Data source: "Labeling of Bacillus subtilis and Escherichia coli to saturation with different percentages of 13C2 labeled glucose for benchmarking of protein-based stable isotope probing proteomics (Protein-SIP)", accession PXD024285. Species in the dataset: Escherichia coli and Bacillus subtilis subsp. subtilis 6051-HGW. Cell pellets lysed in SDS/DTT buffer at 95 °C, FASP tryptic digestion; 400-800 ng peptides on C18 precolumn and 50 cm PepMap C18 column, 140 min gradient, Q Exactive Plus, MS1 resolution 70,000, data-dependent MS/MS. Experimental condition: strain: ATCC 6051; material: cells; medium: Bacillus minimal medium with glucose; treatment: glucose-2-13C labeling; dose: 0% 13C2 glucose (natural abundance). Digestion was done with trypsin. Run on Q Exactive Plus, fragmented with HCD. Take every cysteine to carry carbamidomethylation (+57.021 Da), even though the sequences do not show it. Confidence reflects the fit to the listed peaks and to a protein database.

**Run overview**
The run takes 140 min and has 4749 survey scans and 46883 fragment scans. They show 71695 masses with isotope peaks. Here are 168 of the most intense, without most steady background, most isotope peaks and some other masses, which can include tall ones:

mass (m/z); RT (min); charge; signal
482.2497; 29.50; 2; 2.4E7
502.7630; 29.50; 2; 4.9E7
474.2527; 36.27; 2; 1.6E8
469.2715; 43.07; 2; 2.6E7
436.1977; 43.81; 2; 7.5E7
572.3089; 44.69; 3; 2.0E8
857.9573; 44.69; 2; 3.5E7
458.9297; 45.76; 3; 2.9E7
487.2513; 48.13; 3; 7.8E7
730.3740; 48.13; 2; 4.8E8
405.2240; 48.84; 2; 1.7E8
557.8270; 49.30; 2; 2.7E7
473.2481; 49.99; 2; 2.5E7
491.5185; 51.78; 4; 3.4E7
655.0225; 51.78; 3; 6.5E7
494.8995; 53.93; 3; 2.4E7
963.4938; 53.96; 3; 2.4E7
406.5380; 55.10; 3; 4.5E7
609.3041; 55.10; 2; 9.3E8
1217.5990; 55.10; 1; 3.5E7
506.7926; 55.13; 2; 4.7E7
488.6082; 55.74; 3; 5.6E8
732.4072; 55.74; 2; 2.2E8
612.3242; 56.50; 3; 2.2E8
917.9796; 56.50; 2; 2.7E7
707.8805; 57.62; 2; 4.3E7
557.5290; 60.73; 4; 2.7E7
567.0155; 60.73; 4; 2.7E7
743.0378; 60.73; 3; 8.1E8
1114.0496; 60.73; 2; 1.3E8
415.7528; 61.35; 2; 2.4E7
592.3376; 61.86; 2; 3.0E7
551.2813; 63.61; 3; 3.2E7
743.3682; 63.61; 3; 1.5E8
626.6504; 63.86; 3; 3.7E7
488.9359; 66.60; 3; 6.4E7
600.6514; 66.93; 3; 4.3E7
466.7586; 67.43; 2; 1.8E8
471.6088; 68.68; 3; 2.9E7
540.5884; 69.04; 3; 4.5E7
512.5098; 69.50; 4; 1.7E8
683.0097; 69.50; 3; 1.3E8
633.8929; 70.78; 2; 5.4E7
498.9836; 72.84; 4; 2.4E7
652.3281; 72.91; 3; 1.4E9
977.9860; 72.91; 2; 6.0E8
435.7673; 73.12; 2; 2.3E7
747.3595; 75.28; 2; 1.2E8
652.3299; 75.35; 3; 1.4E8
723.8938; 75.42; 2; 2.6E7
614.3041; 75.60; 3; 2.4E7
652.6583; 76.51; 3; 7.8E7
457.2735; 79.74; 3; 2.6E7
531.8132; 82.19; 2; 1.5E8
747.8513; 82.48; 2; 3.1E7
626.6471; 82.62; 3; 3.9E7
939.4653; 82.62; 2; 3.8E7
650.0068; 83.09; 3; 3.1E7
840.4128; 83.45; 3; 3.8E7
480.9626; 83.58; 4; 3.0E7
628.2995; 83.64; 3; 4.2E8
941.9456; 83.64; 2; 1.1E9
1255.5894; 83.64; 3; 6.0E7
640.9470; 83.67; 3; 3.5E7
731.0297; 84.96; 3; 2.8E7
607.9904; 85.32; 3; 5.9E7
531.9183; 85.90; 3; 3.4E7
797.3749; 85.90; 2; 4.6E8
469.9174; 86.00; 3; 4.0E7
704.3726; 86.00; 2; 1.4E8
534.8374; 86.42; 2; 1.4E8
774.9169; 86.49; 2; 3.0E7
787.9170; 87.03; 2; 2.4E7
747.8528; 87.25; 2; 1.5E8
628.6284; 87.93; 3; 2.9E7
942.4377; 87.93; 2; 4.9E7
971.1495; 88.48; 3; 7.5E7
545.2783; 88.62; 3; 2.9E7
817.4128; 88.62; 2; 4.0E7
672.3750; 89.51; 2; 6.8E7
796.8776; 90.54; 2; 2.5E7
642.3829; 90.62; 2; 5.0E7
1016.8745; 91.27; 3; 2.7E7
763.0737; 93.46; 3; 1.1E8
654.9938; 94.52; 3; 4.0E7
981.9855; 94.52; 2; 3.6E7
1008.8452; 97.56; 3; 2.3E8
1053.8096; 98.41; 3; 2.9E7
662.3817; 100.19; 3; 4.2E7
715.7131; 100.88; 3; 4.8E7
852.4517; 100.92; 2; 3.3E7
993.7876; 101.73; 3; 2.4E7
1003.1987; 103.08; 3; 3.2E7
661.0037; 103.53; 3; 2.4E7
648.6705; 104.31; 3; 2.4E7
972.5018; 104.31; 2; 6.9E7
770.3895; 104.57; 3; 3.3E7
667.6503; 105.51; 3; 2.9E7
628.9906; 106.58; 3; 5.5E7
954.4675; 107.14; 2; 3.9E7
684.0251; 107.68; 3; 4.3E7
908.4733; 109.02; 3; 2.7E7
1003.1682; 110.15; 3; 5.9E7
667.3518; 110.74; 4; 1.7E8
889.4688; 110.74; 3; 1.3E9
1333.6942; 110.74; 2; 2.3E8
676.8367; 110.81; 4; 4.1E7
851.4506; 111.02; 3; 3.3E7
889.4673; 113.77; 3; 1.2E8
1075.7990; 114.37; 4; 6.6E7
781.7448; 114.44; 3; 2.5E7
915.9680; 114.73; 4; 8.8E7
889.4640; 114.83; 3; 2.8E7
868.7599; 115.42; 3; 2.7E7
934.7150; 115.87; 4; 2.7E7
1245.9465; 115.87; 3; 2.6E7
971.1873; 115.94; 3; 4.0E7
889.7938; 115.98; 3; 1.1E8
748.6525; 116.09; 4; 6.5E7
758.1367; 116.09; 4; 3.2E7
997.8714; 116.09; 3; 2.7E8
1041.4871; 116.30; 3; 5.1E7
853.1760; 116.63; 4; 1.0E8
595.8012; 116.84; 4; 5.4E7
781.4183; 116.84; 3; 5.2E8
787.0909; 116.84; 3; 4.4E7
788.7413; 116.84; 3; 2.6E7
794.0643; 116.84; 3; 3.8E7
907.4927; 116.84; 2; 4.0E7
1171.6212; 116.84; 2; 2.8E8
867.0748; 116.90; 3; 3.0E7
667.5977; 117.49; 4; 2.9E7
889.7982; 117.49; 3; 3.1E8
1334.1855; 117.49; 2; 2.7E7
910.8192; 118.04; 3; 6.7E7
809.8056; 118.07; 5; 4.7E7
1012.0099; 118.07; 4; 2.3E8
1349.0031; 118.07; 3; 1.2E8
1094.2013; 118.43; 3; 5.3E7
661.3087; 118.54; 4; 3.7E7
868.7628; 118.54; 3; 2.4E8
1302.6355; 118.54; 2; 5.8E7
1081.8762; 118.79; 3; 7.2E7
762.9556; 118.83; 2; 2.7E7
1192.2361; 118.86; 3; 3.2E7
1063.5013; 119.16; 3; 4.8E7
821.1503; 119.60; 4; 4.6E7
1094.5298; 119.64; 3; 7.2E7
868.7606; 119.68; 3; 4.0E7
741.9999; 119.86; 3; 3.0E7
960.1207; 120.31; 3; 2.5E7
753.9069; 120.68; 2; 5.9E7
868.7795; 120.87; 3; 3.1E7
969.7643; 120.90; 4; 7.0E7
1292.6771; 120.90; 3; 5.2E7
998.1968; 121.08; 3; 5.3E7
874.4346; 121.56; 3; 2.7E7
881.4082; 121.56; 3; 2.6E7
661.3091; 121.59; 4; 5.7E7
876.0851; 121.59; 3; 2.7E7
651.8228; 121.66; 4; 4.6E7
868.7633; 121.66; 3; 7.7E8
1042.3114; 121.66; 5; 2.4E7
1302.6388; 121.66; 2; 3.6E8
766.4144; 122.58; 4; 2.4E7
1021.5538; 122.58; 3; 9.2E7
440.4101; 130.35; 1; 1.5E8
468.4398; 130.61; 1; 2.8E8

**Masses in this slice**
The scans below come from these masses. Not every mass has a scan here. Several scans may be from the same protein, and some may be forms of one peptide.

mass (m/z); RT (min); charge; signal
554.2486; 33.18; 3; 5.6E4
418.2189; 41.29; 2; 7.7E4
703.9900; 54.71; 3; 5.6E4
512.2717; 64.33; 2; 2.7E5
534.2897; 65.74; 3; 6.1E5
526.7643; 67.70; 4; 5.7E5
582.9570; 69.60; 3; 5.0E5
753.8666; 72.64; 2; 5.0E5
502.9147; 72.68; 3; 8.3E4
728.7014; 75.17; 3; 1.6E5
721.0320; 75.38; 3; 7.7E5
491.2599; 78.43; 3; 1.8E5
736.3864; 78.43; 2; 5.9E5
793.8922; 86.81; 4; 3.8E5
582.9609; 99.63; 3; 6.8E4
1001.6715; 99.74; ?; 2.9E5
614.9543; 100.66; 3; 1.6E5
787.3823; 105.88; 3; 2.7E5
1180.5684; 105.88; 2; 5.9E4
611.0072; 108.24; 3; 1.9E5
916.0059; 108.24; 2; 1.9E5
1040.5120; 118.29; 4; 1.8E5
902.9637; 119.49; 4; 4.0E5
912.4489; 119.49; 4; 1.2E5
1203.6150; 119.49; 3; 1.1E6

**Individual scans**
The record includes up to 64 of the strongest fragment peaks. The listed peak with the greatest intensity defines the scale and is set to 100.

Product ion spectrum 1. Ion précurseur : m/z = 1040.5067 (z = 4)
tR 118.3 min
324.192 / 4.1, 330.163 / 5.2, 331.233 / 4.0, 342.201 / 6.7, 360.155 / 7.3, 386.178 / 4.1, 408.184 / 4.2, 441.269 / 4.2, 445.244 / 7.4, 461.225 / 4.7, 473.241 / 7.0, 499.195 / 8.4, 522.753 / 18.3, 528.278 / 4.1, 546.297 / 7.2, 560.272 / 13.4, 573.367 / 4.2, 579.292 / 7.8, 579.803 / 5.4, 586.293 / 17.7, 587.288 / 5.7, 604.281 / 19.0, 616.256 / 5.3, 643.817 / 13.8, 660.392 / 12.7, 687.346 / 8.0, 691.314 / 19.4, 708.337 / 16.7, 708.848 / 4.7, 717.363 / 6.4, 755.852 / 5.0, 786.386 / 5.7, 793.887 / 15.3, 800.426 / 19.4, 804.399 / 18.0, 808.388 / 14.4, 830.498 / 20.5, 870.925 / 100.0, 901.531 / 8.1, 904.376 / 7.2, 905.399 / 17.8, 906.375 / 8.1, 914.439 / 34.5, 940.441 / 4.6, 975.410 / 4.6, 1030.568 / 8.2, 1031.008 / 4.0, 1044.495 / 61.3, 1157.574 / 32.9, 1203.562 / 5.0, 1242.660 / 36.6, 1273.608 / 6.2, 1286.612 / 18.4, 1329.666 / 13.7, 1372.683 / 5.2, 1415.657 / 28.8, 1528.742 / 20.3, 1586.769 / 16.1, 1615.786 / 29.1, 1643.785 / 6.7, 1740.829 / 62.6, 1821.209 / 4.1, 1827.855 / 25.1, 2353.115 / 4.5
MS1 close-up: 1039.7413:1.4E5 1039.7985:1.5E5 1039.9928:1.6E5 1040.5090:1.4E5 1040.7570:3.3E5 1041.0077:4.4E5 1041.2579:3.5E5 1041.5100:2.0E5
Likeliest peptide: RNDSITIDEIEELSPDFLMISPGPCSPDEAGISLEAIK 0.99
Labelled peaks: 331.233 = y3, 573.367 = y5, 660.392 = y6, 830.498 = y8, 901.531 = y9, 1030.568 = y10, 1242.660 = y12, 1329.666 = y13, 1586.769 = y15, 793.887 = y15^2+, 1643.785 = y16, 1740.829 = y17, 870.925 = y17^2+, 1372.683 = y26^2+, 386.178 = b3, 586.293 = b5, 687.346 = b6, 800.426 = b7, 1044.495 = b9, 522.753 = b9^2+, 1157.574 = b10, 579.292 = b10^2+, 1286.612 = b11, 643.817 = b11^2+, 1415.657 = b12, 708.337 = b12^2+, 1528.742 = b13, 1615.786 = b14, 808.388 = b14^2+, 1827.855 = b16, 914.439 = b16^2+, 330.163 = internal-TID, 360.155 = internal-PDF, 445.244 = internal-LMIS, 473.241 = internal-PDFL, 499.195 = internal-PGPCS, 604.281 = internal-PDFLM, 717.363 = internal-PDFLMI

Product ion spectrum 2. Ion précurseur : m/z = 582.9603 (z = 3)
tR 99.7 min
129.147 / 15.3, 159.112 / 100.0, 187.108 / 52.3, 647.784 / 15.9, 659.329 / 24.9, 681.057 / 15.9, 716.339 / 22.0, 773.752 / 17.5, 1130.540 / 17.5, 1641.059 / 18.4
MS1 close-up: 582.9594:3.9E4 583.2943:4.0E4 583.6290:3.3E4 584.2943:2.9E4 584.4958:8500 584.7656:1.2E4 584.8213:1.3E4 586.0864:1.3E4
Likeliest peptide: SVFPSVSDVLLHMCR 0.60
Labelled peaks: 716.339 = y5, 1130.540 = y9, 187.108 = b2, 159.112 = a2

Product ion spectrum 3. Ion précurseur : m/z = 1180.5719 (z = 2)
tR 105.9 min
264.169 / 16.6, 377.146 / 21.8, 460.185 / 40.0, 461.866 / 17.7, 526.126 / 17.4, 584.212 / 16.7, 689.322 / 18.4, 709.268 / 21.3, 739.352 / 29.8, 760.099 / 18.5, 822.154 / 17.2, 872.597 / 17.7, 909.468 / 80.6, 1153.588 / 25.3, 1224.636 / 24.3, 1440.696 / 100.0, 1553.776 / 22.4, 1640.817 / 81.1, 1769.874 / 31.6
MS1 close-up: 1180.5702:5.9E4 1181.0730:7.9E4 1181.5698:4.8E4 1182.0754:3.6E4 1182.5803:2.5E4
Likeliest peptide: EQYGLESIDTAMIAVNESYVK 0.90
Labelled peaks: 739.352 = y6, 909.468 = y8, 1153.588 = y10, 1224.636 = y11, 1440.696 = y13, 1553.776 = y14, 1640.817 = y15, 1769.874 = y16, 460.185 = b4-18

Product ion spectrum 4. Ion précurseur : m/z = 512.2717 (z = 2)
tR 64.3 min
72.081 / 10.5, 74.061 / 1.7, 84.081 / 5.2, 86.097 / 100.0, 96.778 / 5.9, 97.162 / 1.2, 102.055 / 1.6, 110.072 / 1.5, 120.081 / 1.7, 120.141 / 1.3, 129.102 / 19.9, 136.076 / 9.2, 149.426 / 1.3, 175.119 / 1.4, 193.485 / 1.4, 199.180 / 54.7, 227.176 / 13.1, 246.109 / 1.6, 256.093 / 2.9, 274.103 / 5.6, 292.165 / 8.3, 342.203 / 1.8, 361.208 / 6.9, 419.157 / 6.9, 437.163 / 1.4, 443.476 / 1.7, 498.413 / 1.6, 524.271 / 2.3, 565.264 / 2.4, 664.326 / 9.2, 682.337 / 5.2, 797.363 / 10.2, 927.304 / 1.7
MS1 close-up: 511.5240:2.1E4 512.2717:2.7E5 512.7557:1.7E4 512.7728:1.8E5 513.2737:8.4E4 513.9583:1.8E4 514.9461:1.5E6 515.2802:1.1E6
Likeliest peptide: no peptide assigned

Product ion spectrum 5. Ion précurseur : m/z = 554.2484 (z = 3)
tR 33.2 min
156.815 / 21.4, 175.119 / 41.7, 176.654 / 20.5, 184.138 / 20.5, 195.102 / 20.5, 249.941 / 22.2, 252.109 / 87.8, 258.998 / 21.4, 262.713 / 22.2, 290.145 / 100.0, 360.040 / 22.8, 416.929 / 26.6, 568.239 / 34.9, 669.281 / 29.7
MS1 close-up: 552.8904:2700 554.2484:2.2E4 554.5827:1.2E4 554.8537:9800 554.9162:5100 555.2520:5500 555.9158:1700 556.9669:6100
Likeliest peptide: NHSNITTSHTYDDR 0.90
Labelled peaks: 175.119 = y1, 290.145 = y2, 568.239 = y4, 669.281 = y5, 252.109 = b2

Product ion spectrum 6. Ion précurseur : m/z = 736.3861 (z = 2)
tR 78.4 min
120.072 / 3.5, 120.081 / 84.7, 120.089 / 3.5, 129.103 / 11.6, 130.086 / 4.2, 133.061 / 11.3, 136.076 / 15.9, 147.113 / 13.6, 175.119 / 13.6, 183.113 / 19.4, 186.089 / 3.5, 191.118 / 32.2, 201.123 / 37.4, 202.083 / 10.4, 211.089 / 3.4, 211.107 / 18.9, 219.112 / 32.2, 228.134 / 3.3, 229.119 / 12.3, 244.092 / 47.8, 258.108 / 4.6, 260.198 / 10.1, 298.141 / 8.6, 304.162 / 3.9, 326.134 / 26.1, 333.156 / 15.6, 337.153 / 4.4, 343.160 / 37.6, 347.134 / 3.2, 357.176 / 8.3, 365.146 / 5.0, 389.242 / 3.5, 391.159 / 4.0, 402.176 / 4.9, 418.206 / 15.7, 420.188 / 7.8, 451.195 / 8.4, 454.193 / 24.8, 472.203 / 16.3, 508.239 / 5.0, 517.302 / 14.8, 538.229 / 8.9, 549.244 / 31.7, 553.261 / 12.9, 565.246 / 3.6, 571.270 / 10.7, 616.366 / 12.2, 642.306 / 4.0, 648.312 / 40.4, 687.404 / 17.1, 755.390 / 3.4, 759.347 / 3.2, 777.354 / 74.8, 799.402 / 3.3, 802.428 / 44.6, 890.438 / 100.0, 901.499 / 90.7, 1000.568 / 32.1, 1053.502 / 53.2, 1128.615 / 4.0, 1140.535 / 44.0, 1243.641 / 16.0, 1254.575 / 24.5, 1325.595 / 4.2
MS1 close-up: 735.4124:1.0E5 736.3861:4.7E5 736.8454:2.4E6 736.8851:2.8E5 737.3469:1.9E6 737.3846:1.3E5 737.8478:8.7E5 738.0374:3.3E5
Likeliest peptide: EVDQVVDAVQEIK 0.99
Labelled peaks: 147.113 = y1, 260.198 = y2, 389.242 = y3, 517.302 = y4, 616.366 = y5, 687.404 = y6, 802.428 = y7, 901.499 = y8, 1000.568 = y9, 1128.615 = y10, 1243.641 = y11, 229.119 = b2, 472.203 = b4, 571.270 = b5, 129.103 = y1-18, 130.086 = y1-17, 211.107 = b2-18, 326.134 = b3-18, 454.193 = b4-18, 553.261 = b5-18, 201.123 = a2, 343.160 = internal-VDQ, 357.176 = internal-VQE

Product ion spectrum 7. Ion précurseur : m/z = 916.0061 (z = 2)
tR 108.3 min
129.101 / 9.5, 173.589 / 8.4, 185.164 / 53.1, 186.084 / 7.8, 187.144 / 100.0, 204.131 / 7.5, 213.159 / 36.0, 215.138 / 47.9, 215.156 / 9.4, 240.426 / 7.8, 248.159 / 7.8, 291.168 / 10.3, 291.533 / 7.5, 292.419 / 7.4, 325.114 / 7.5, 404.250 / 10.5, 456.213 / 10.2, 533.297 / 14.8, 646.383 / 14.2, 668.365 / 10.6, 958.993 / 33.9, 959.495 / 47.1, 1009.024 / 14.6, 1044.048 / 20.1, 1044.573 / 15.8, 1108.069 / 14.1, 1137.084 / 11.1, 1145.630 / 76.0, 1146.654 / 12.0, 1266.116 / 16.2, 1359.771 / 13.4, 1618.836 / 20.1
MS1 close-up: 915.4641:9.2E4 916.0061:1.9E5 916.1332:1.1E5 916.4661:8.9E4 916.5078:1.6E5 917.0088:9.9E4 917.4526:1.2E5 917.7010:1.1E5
Likeliest peptide: LVGSDTITDLAVLEISGK 0.90
Labelled peaks: 204.131 = y2, 291.168 = y3, 404.250 = y4, 533.297 = y5, 646.383 = y6, 1145.630 = y11, 1359.771 = y13, 1618.836 = y16, 213.159 = b2, 129.101 = y1-18, 668.365 = b7-18, 185.164 = a2

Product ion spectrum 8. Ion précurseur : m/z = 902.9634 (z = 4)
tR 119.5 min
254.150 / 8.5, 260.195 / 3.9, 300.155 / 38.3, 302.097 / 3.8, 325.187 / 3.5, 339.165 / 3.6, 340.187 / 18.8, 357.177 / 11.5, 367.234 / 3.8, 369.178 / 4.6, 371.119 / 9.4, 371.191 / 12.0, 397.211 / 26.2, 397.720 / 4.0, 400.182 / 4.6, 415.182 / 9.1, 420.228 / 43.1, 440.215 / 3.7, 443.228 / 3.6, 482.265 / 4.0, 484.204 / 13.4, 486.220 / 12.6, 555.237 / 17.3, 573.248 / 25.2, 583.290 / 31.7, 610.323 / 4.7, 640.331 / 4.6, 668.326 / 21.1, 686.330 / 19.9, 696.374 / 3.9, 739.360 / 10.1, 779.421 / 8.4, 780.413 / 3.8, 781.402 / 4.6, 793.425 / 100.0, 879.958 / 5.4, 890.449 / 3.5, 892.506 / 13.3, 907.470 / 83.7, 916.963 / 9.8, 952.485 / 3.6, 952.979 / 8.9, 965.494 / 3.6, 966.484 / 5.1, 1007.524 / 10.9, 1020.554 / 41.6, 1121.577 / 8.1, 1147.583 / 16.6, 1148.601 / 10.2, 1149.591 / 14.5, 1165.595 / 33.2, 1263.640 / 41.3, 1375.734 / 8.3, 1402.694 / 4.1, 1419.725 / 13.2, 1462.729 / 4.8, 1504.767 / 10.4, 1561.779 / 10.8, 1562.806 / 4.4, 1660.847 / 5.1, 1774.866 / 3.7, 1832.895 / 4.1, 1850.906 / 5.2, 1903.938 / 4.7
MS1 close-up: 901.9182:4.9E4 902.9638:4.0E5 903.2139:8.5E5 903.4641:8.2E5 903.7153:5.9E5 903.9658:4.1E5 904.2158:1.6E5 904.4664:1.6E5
Likeliest peptide: ALDADSIPVNFLHAIDGTPLEGVNELNPLYCLK 0.99
Labelled peaks: 260.195 = y2, 420.228 = y3, 583.290 = y4, 696.374 = y5, 793.425 = y6, 397.211 = y6^2+, 907.470 = y7, 1020.554 = y8, 1149.591 = y9, 1263.640 = y10, 1419.725 = y12, 879.958 = y15^2+, 300.155 = b3, 371.191 = b4, 486.220 = b5, 573.248 = b6, 686.330 = b7, 1850.906 = b18, 890.449 = y7-17, 1402.694 = y12-17, 555.237 = b6-18, 668.326 = b7-18, 780.413 = b15-18^2+, 1832.895 = b18-18, 916.963 = b18-18^2+, 965.494 = b19-18^2+, 1504.767 = b29-18^2+, 302.097 = internal-DAD, 325.187 = internal-LNP, 339.165 = internal-NEL-18, 340.187 = internal-PLE, 357.177 = internal-NEL, 400.182 = internal-EGVN, 415.182 = internal-LDAD, 610.323 = internal-PLEGVN

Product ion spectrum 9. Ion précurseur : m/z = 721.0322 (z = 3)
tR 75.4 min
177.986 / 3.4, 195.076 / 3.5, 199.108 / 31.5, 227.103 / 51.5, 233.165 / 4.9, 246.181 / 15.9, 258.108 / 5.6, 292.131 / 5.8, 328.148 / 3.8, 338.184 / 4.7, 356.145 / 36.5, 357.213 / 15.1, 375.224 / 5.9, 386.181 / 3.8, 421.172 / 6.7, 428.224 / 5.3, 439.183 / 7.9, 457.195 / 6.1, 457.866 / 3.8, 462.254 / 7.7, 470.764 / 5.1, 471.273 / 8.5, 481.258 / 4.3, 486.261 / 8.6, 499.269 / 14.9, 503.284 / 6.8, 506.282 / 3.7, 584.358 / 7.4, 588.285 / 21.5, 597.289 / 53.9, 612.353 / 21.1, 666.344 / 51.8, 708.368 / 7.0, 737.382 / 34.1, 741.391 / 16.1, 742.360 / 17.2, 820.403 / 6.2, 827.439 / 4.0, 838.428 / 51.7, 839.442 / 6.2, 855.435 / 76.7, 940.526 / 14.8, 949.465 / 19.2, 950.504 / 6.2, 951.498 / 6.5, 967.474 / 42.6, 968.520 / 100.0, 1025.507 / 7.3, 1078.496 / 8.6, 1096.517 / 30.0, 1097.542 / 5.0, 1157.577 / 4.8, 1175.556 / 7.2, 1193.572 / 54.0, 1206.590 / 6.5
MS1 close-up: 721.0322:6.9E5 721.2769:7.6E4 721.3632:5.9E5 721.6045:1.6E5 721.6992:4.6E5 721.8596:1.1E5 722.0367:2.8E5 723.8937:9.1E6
Likeliest peptide: IFTHIENLPEETAYQEVK 0.99
Labelled peaks: 246.181 = y2, 375.224 = y3, 503.284 = y4, 666.344 = y5, 737.382 = y6, 838.428 = y7, 967.474 = y8, 1096.517 = y9, 1193.572 = y10, 597.289 = y10^2+, 499.269 = b4, 612.353 = b5, 741.391 = b6, 855.435 = b7, 428.224 = b7^2+, 968.520 = b8, 357.213 = y3-18, 486.261 = y4-17, 949.465 = y8-18, 1078.496 = y9-18, 1175.556 = y10-18, 588.285 = y10-18^2+, 481.258 = b4-18, 950.504 = b8-18, 951.498 = b8-17, 233.165 = a2, 471.273 = a4, 584.358 = a5, 827.439 = a7, 940.526 = a8, 199.108 = internal-PE-28, 227.103 = internal-PE, 258.108 = internal-QE, 292.131 = internal-YQ, 356.145 = internal-PEE, 386.181 = internal-FTH, 421.172 = internal-YQE, 457.195 = internal-PEET

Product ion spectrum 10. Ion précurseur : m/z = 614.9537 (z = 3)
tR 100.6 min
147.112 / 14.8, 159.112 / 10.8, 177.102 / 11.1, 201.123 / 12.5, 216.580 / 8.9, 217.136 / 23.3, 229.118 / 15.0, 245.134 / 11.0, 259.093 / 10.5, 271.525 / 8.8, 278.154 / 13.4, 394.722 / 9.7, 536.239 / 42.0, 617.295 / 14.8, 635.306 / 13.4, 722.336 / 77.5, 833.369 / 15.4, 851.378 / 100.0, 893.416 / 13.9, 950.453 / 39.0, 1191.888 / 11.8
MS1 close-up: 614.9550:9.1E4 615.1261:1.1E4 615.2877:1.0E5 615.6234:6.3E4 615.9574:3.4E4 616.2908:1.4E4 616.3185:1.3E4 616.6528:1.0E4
Likeliest peptide: MLSDLGFEVESVEEMK 0.99
Labelled peaks: 147.112 = y1, 278.154 = y2, 536.239 = y4, 635.306 = y5, 722.336 = y6, 851.378 = y7, 950.453 = y8, 245.134 = b2, 617.295 = b6, 893.416 = b8, 833.369 = y7-18, 217.136 = a2, 201.123 = internal-LS, 229.118 = internal-DL, 259.093 = internal-EE

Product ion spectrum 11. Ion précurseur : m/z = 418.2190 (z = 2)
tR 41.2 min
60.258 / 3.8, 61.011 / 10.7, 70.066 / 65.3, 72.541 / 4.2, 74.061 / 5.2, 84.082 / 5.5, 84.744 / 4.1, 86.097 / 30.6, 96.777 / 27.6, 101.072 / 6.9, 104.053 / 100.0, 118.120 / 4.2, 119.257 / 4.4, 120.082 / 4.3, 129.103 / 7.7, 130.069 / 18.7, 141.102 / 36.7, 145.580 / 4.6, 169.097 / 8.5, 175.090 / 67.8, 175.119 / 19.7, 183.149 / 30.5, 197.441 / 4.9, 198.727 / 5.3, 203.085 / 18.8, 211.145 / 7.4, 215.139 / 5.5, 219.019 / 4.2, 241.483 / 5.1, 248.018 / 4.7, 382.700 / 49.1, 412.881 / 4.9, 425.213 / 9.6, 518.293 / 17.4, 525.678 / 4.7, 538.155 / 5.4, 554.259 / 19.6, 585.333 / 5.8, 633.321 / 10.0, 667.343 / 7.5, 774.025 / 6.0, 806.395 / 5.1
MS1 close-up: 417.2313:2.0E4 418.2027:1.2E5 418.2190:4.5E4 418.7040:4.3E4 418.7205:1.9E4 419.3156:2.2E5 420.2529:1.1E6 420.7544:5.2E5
Likeliest peptide: APIESYR 0.99
Labelled peaks: 175.119 = y1, 425.213 = y3, 554.259 = y4, 667.343 = y5, 382.700 = y6^2+, 169.097 = b2, 141.102 = a2, 70.066 = imm. P, 86.097 = imm. L/I

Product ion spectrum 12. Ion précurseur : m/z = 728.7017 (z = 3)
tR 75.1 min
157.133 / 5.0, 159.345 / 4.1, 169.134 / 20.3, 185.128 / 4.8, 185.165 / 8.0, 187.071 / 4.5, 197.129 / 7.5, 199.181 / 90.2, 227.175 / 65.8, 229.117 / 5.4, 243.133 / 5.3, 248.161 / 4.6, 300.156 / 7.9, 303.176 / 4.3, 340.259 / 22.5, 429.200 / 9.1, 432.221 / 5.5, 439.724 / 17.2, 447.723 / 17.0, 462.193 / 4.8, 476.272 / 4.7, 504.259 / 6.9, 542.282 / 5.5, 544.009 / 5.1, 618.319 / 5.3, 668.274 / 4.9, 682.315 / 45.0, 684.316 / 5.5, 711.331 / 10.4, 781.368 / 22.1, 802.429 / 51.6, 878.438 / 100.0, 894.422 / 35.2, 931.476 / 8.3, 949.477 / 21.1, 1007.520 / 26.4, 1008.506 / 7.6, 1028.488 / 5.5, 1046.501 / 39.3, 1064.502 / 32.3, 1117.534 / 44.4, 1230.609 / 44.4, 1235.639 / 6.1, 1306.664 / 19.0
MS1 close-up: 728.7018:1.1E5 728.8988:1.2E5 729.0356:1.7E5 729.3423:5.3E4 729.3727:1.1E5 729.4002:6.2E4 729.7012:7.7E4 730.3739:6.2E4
Likeliest peptide: LIGHSEQELLDAPVSYEAGR 0.90
Labelled peaks: 303.176 = y3, 432.221 = y4, 682.315 = y6, 878.438 = y8, 439.724 = y8^2+, 949.477 = y9, 1064.502 = y10, 227.175 = b2, 894.422 = b8, 447.723 = b8^2+, 1007.520 = b9, 504.259 = b9^2+, 1235.639 = b11, 618.319 = b11^2+, 1306.664 = b12, 931.476 = y9-18, 1046.501 = y10-18, 199.181 = a2, 169.134 = internal-PV-28, 187.071 = internal-DA, 197.129 = internal-PV, 229.117 = internal-LD, 243.133 = internal-EL, 300.156 = internal-LDA

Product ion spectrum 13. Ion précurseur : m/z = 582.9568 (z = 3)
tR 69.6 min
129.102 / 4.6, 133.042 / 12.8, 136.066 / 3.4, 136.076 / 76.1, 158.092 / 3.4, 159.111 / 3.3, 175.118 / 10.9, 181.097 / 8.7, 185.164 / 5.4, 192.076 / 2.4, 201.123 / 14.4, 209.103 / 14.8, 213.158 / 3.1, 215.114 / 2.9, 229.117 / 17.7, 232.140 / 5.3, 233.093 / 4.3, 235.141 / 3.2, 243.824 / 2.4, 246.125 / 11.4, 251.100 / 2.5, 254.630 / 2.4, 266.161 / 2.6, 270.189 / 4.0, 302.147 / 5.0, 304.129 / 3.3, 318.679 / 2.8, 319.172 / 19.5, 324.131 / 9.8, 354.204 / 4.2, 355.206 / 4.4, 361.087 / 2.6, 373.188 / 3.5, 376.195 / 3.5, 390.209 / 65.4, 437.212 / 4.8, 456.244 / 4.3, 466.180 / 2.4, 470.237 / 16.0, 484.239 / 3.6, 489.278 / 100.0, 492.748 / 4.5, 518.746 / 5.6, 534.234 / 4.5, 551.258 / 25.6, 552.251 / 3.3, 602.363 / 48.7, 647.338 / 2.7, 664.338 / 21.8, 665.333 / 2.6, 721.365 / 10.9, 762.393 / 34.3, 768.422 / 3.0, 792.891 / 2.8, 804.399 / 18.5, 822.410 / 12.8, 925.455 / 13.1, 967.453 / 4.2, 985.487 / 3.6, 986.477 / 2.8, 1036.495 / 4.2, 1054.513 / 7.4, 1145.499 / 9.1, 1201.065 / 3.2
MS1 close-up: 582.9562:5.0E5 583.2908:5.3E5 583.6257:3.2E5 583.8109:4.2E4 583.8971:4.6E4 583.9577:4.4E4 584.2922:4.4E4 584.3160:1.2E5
Likeliest peptide: AHDLNIGTYCIVASGR 0.99
Labelled peaks: 175.118 = y1, 232.140 = y2, 319.172 = y3, 390.209 = y4, 489.278 = y5, 602.363 = y6, 762.393 = y7, 925.455 = y8, 209.103 = b2, 324.131 = b3, 437.212 = b4, 551.258 = b5, 664.338 = b6, 721.365 = b7, 822.410 = b8, 1145.499 = b10, 158.092 = y1-17, 215.114 = y2-17, 302.147 = y3-17, 534.234 = b5-17, 804.399 = b8-18, 967.453 = b9-18, 484.239 = b9-18^2+, 185.164 = internal-IV-28, 201.123 = internal-DL-28, 213.158 = internal-IV, 229.117 = internal-DL, 373.188 = internal-CIV, 456.244 = internal-DLNI, 133.042 = imm. C(cam), 136.076 = imm. Y

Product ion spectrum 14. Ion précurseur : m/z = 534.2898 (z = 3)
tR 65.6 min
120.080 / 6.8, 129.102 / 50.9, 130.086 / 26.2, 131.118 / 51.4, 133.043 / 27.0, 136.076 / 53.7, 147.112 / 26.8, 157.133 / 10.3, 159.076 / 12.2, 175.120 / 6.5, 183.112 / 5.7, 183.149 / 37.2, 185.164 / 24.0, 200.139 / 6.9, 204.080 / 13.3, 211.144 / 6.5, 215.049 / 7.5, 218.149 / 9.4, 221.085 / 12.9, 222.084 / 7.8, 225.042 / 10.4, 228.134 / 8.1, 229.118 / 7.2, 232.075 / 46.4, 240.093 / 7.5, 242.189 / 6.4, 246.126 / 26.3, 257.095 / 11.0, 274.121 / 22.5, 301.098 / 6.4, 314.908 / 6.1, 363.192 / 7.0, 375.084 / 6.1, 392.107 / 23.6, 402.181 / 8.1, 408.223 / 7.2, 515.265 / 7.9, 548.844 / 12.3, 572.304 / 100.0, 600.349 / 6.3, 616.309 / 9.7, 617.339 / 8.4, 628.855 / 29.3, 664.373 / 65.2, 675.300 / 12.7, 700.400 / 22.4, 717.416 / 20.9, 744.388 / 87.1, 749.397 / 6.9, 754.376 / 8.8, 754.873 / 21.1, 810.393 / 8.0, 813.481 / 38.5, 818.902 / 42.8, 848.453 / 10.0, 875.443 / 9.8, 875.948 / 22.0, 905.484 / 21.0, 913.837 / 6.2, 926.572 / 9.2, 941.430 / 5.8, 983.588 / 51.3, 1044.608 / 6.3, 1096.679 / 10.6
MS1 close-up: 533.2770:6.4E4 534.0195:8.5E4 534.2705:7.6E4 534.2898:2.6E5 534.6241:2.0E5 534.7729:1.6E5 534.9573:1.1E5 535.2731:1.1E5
Likeliest peptide: ICACLGLLKPEQAK 0.99
Labelled peaks: 147.112 = y1, 218.149 = y2, 572.304 = y5, 700.400 = y6, 813.481 = y7, 926.572 = y8, 983.588 = y9, 1096.679 = y10, 548.844 = y10^2+, 628.855 = y11^2+, 664.373 = y12^2+, 744.388 = y13^2+, 274.121 = b2, 675.300 = b6, 129.102 = y1-18, 130.086 = y1-17, 200.139 = y2-18, 246.126 = a2, 204.080 = internal-CA-28, 232.075 = internal-CA, 242.189 = internal-LK, 392.107 = internal-CAC, 402.181 = internal-ACLG, 133.043 = imm. C(cam)

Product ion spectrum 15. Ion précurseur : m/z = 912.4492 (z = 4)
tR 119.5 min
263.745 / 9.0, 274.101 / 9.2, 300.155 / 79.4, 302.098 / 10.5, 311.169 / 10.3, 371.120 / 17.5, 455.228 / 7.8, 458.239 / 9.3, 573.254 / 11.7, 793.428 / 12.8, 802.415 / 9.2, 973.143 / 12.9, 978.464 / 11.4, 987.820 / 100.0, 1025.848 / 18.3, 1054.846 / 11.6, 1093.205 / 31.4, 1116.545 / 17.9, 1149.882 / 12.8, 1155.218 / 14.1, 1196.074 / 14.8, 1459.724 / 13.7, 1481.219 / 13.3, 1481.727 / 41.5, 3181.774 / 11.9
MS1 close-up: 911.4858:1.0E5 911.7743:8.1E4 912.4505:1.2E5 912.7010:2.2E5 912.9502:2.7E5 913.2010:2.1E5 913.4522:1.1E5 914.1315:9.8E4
Likeliest peptide: ALDADSIPVNFLHAIDGTPLEGVNELNPLYCLK plus a calcium ion in place of two protons (+37.947 Da), site not determined 0.40
Labelled peaks: 793.428 = y6, 1196.074 = y21^2+, 1481.219 = y26^2+, 987.820 = y26^3+, 1116.545 = y30^3+, 300.155 = b3, 573.254 = b6, 274.101 = internal-ADS, 302.098 = internal-DAD, 311.169 = internal-PVN, 458.239 = internal-PVNF, 1481.727 = y26^2+ isotope

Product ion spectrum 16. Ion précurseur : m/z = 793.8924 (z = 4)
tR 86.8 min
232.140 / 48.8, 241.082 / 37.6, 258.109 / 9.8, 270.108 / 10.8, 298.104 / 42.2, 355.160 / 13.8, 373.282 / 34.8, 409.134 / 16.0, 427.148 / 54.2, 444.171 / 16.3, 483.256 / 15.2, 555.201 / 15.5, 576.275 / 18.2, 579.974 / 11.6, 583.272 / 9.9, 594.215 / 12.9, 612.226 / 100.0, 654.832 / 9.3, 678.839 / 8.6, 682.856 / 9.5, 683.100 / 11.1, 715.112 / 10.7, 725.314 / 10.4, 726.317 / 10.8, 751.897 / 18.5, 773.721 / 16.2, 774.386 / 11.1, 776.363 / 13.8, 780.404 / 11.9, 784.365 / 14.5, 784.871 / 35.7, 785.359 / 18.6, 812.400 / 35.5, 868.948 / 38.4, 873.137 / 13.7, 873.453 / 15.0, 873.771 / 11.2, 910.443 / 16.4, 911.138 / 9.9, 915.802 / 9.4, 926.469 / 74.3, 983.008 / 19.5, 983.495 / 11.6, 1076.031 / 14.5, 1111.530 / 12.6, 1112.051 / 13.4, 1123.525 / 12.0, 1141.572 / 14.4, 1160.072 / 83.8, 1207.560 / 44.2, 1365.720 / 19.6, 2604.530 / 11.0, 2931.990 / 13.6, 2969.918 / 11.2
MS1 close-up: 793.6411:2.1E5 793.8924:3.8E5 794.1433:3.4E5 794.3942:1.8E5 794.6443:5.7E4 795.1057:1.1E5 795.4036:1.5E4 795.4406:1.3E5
Likeliest peptide: unidentified

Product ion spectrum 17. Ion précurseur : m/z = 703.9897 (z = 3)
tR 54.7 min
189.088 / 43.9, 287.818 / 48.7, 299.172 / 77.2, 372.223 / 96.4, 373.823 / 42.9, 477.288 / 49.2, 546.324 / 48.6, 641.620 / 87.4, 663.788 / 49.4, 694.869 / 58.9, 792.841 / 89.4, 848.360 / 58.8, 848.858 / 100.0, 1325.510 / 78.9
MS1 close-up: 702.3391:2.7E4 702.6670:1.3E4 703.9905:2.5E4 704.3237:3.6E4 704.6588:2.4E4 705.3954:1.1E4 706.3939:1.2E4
Likeliest peptide: GIQVQCVECDYKEEPQK 0.60
Labelled peaks: 372.223 = y3, 792.841 = y12^2+, 299.172 = b3, 848.360 = y13-17^2+, 848.858 = y13-17^2+ isotope

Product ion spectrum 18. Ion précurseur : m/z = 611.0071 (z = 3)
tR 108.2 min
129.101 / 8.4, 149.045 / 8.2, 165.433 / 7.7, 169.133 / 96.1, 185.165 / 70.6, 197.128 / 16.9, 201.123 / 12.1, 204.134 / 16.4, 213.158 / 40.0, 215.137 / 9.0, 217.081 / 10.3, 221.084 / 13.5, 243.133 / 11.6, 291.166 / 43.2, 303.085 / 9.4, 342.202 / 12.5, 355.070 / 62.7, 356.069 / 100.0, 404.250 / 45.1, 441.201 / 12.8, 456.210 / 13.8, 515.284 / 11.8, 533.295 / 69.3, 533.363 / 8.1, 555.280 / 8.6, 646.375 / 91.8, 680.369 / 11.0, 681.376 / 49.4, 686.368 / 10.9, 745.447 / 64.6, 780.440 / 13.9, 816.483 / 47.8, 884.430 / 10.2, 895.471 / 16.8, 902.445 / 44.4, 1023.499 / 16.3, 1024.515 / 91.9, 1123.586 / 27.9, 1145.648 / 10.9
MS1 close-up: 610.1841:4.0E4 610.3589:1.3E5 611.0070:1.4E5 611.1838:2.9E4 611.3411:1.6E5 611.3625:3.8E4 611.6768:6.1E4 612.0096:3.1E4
Same neutral mass as scan 7, in a different charge state and at about the same time. Shared peaks include scan 7's b2, y2, y3, y4, y5, y6 and y11.
Likeliest peptide: LVGSDTITDLAVLEISGK 0.99
Labelled peaks: 204.134 = y2, 291.166 = y3, 404.250 = y4, 533.295 = y5, 646.375 = y6, 745.447 = y7, 816.483 = y8, 1145.648 = y11, 213.158 = b2, 686.368 = b7, 902.445 = b9, 129.101 = y1-18, 515.284 = y5-18, 555.280 = b6-18, 884.430 = b9-18, 185.165 = a2, 197.128 = internal-TI-18, 201.123 = internal-IS, 215.137 = internal-TI, 217.081 = internal-DT, 243.133 = internal-LE, 342.202 = internal-VLE

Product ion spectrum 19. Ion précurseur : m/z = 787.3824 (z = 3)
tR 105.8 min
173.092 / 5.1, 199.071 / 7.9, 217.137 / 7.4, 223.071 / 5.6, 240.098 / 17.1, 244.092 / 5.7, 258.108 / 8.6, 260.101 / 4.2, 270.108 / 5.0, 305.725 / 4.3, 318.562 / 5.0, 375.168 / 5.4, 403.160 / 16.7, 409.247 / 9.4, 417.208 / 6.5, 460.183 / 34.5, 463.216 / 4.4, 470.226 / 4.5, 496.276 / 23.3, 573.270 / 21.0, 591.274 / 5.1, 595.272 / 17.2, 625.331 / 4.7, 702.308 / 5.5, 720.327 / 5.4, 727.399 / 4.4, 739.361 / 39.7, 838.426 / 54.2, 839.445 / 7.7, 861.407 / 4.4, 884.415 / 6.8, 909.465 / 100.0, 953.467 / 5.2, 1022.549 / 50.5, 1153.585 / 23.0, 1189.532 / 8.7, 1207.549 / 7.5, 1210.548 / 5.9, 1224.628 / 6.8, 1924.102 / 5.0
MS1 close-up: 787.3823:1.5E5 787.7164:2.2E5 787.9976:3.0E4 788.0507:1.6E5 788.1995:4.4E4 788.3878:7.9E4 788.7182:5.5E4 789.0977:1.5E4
The same neutral mass as scan 3, in a different charge state and at about the same time. Shared peaks include scan 3's y6, y8, y10 and y11.
Likeliest peptide: EQYGLESIDTAMIAVNESYVK 0.99
Labelled peaks: 409.247 = y3, 496.276 = y4, 739.361 = y6, 838.426 = y7, 909.465 = y8, 1022.549 = y9, 1153.585 = y10, 1224.628 = y11, 258.108 = b2, 591.274 = b5, 720.327 = b6, 1207.549 = b11, 240.098 = b2-18, 403.160 = b3-18, 460.183 = b4-18, 573.270 = b5-18, 702.308 = b6-18, 1189.532 = b11-18, 173.092 = internal-TA, 244.092 = internal-NE, 463.216 = internal-YGLE

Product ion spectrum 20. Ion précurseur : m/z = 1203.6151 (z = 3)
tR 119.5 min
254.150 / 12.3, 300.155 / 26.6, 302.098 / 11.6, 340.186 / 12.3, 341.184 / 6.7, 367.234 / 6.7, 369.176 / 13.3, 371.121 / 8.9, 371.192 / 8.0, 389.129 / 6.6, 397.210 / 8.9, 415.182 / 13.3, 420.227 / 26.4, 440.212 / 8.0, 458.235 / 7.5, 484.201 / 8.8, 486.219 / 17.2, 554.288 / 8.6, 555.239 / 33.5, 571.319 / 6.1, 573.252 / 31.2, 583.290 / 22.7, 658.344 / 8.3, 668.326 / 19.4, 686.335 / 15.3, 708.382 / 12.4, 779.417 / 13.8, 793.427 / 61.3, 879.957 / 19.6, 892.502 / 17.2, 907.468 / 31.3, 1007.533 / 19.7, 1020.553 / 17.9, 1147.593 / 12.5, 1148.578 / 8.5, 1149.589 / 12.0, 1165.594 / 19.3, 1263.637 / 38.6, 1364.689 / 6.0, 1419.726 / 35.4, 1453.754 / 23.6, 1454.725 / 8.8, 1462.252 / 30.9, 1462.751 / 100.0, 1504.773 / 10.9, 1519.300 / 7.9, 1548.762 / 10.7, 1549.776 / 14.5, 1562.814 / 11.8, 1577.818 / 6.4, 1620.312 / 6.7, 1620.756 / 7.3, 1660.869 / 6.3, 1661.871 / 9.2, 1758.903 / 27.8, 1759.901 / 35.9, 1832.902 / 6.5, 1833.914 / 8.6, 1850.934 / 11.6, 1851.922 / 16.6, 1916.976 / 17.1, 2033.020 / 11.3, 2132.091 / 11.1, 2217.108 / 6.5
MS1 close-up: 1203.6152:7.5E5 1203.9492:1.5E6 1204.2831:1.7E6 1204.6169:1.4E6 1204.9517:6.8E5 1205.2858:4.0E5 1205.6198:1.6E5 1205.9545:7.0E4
Same neutral mass as scan 8, in a different charge state and at about the same time. Shared peaks include scan 8's y4, y6, y7, y8, y9, y10, y12 and y15^2+.
Likeliest peptide: ALDADSIPVNFLHAIDGTPLEGVNELNPLYCLK 0.99
Labelled peaks: 420.227 = y3, 583.290 = y4, 793.427 = y6, 907.468 = y7, 1020.553 = y8, 1149.589 = y9, 1263.637 = y10, 1419.726 = y12, 1548.762 = y13, 1758.903 = y15, 879.957 = y15^2+, 1916.976 = y17, 1462.252 = y26^2+, 300.155 = b3, 371.192 = b4, 486.219 = b5, 573.252 = b6, 686.335 = b7, 1577.818 = b15, 1850.934 = b18, 555.239 = b6-18, 668.326 = b7-18, 1832.902 = b18-18, 1833.914 = b18-17, 1504.773 = b29-18^2+, 658.344 = a7, 302.098 = internal-DAD, 340.186 = internal-PLE, 389.129 = internal-DADS, 397.210 = internal-PLEG, 415.182 = internal-LDAD, 571.319 = internal-PVNFL, 708.382 = internal-PVNFLH, 1462.751 = y26^2+ isotope, 1549.776 = y13 isotope, 1759.901 = y15 isotope, 1851.922 = b18 isotope

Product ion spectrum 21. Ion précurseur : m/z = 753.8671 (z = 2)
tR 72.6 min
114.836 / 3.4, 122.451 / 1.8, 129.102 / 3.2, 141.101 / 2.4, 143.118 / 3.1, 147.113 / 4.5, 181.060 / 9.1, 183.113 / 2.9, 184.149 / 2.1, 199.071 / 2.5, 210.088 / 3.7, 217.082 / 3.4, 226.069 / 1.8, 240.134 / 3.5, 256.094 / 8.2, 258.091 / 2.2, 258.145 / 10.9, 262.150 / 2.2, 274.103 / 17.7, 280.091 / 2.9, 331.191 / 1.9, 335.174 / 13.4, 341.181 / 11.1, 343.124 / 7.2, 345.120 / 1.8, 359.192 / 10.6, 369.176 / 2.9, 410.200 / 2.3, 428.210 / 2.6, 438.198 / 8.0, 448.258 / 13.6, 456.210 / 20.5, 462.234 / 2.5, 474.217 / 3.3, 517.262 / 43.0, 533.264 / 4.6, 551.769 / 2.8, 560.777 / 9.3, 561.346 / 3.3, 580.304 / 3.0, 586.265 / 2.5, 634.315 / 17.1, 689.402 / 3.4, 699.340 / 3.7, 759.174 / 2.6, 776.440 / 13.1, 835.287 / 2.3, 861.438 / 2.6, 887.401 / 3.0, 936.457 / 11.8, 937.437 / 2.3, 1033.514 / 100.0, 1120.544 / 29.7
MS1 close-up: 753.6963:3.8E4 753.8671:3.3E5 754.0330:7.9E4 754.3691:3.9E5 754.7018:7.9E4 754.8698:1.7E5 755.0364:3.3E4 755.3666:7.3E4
Likeliest peptide: ESGLSPCSGAIIGMK 0.99
Labelled peaks: 147.113 = y1, 335.174 = y3, 448.258 = y4, 561.346 = y5, 689.402 = y7, 776.440 = y8, 936.457 = y9, 1033.514 = y10, 517.262 = y10^2+, 1120.544 = y11, 560.777 = y11^2+, 217.082 = b2, 274.103 = b3, 474.217 = b5, 129.102 = y1-18, 551.769 = y11-18^2+, 199.071 = b2-18, 256.094 = b3-18, 369.176 = b4-18, 456.210 = b5-18, 240.134 = internal-SGL-18, 258.091 = internal-PC, 258.145 = internal-SGL, 345.120 = internal-SPC, 586.265 = internal-PCSGAI

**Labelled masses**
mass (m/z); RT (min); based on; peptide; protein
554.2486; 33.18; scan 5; NHSNITTSHTYDDR; bioB
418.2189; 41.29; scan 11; APIESYR; bioB
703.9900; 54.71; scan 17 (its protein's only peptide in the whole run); GIQVQCVECDYKEEPQK (uncertain); topA, if the peptide is right (rests on one peptide)
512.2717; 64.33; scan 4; unknown; -
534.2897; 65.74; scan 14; ICACLGLLKPEQAK; bioB
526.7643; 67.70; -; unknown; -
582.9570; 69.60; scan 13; AHDLNIGTYCIVASGR; bioB
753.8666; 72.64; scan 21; ESGLSPCSGAIIGMK; bioB
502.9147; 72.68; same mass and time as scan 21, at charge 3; ESGLSPCSGAIIGMK; bioB
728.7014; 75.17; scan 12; LIGHSEQELLDAPVSYEAGR; htrB
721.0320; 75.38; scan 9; IFTHIENLPEETAYQEVK; yisT
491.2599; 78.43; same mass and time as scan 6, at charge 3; EVDQVVDAVQEIK; bioB
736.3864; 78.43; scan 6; EVDQVVDAVQEIK; bioB
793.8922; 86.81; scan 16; unknown; -
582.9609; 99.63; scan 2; SVFPSVSDVLLHMCR (uncertain); yisT, if the peptide is right
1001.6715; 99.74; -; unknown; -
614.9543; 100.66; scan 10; MLSDLGFEVESVEEMK; bioB
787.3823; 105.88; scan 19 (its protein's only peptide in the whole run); EQYGLESIDTAMIAVNESYVK; moaD (rests on one peptide)
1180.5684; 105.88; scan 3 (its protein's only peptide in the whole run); EQYGLESIDTAMIAVNESYVK; moaD (rests on one peptide)
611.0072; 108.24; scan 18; LVGSDTITDLAVLEISGK; htrB
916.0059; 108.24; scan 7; LVGSDTITDLAVLEISGK; htrB
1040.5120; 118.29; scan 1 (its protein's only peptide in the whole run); RNDSITIDEIEELSPDFLMISPGPCSPDEAGISLEAIK; pabA (rests on one peptide)
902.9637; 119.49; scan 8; ALDADSIPVNFLHAIDGTPLEGVNELNPLYCLK; bioB
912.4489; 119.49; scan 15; ALDADSIPVNFLHAIDGTPLEGVNELNPLYCLK with a calcium ion in place of two protons (+37.947 Da) (unlocalised) (only a guess); bioB, if the peptide is right
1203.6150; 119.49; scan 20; ALDADSIPVNFLHAIDGTPLEGVNELNPLYCLK; bioB

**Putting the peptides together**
- Scans 5, 6, 8, 10, 11, 13, 14, 20 and 21: 8 peptides of Biotin synthase (bioB, P53557). These scans cover residues 80-86, 100-115, 121-133, 140-153, 173-186, 195-209, 224-256 and 313-328 of its 335 residues. Scan 15 may belong here too.
- Scans 7, 12 and 18: 2 peptides of Serine protease Do-like HtrB (htrB, Q9R9I1). These scans cover residues 29-48 and 209-226 of its 458 residues.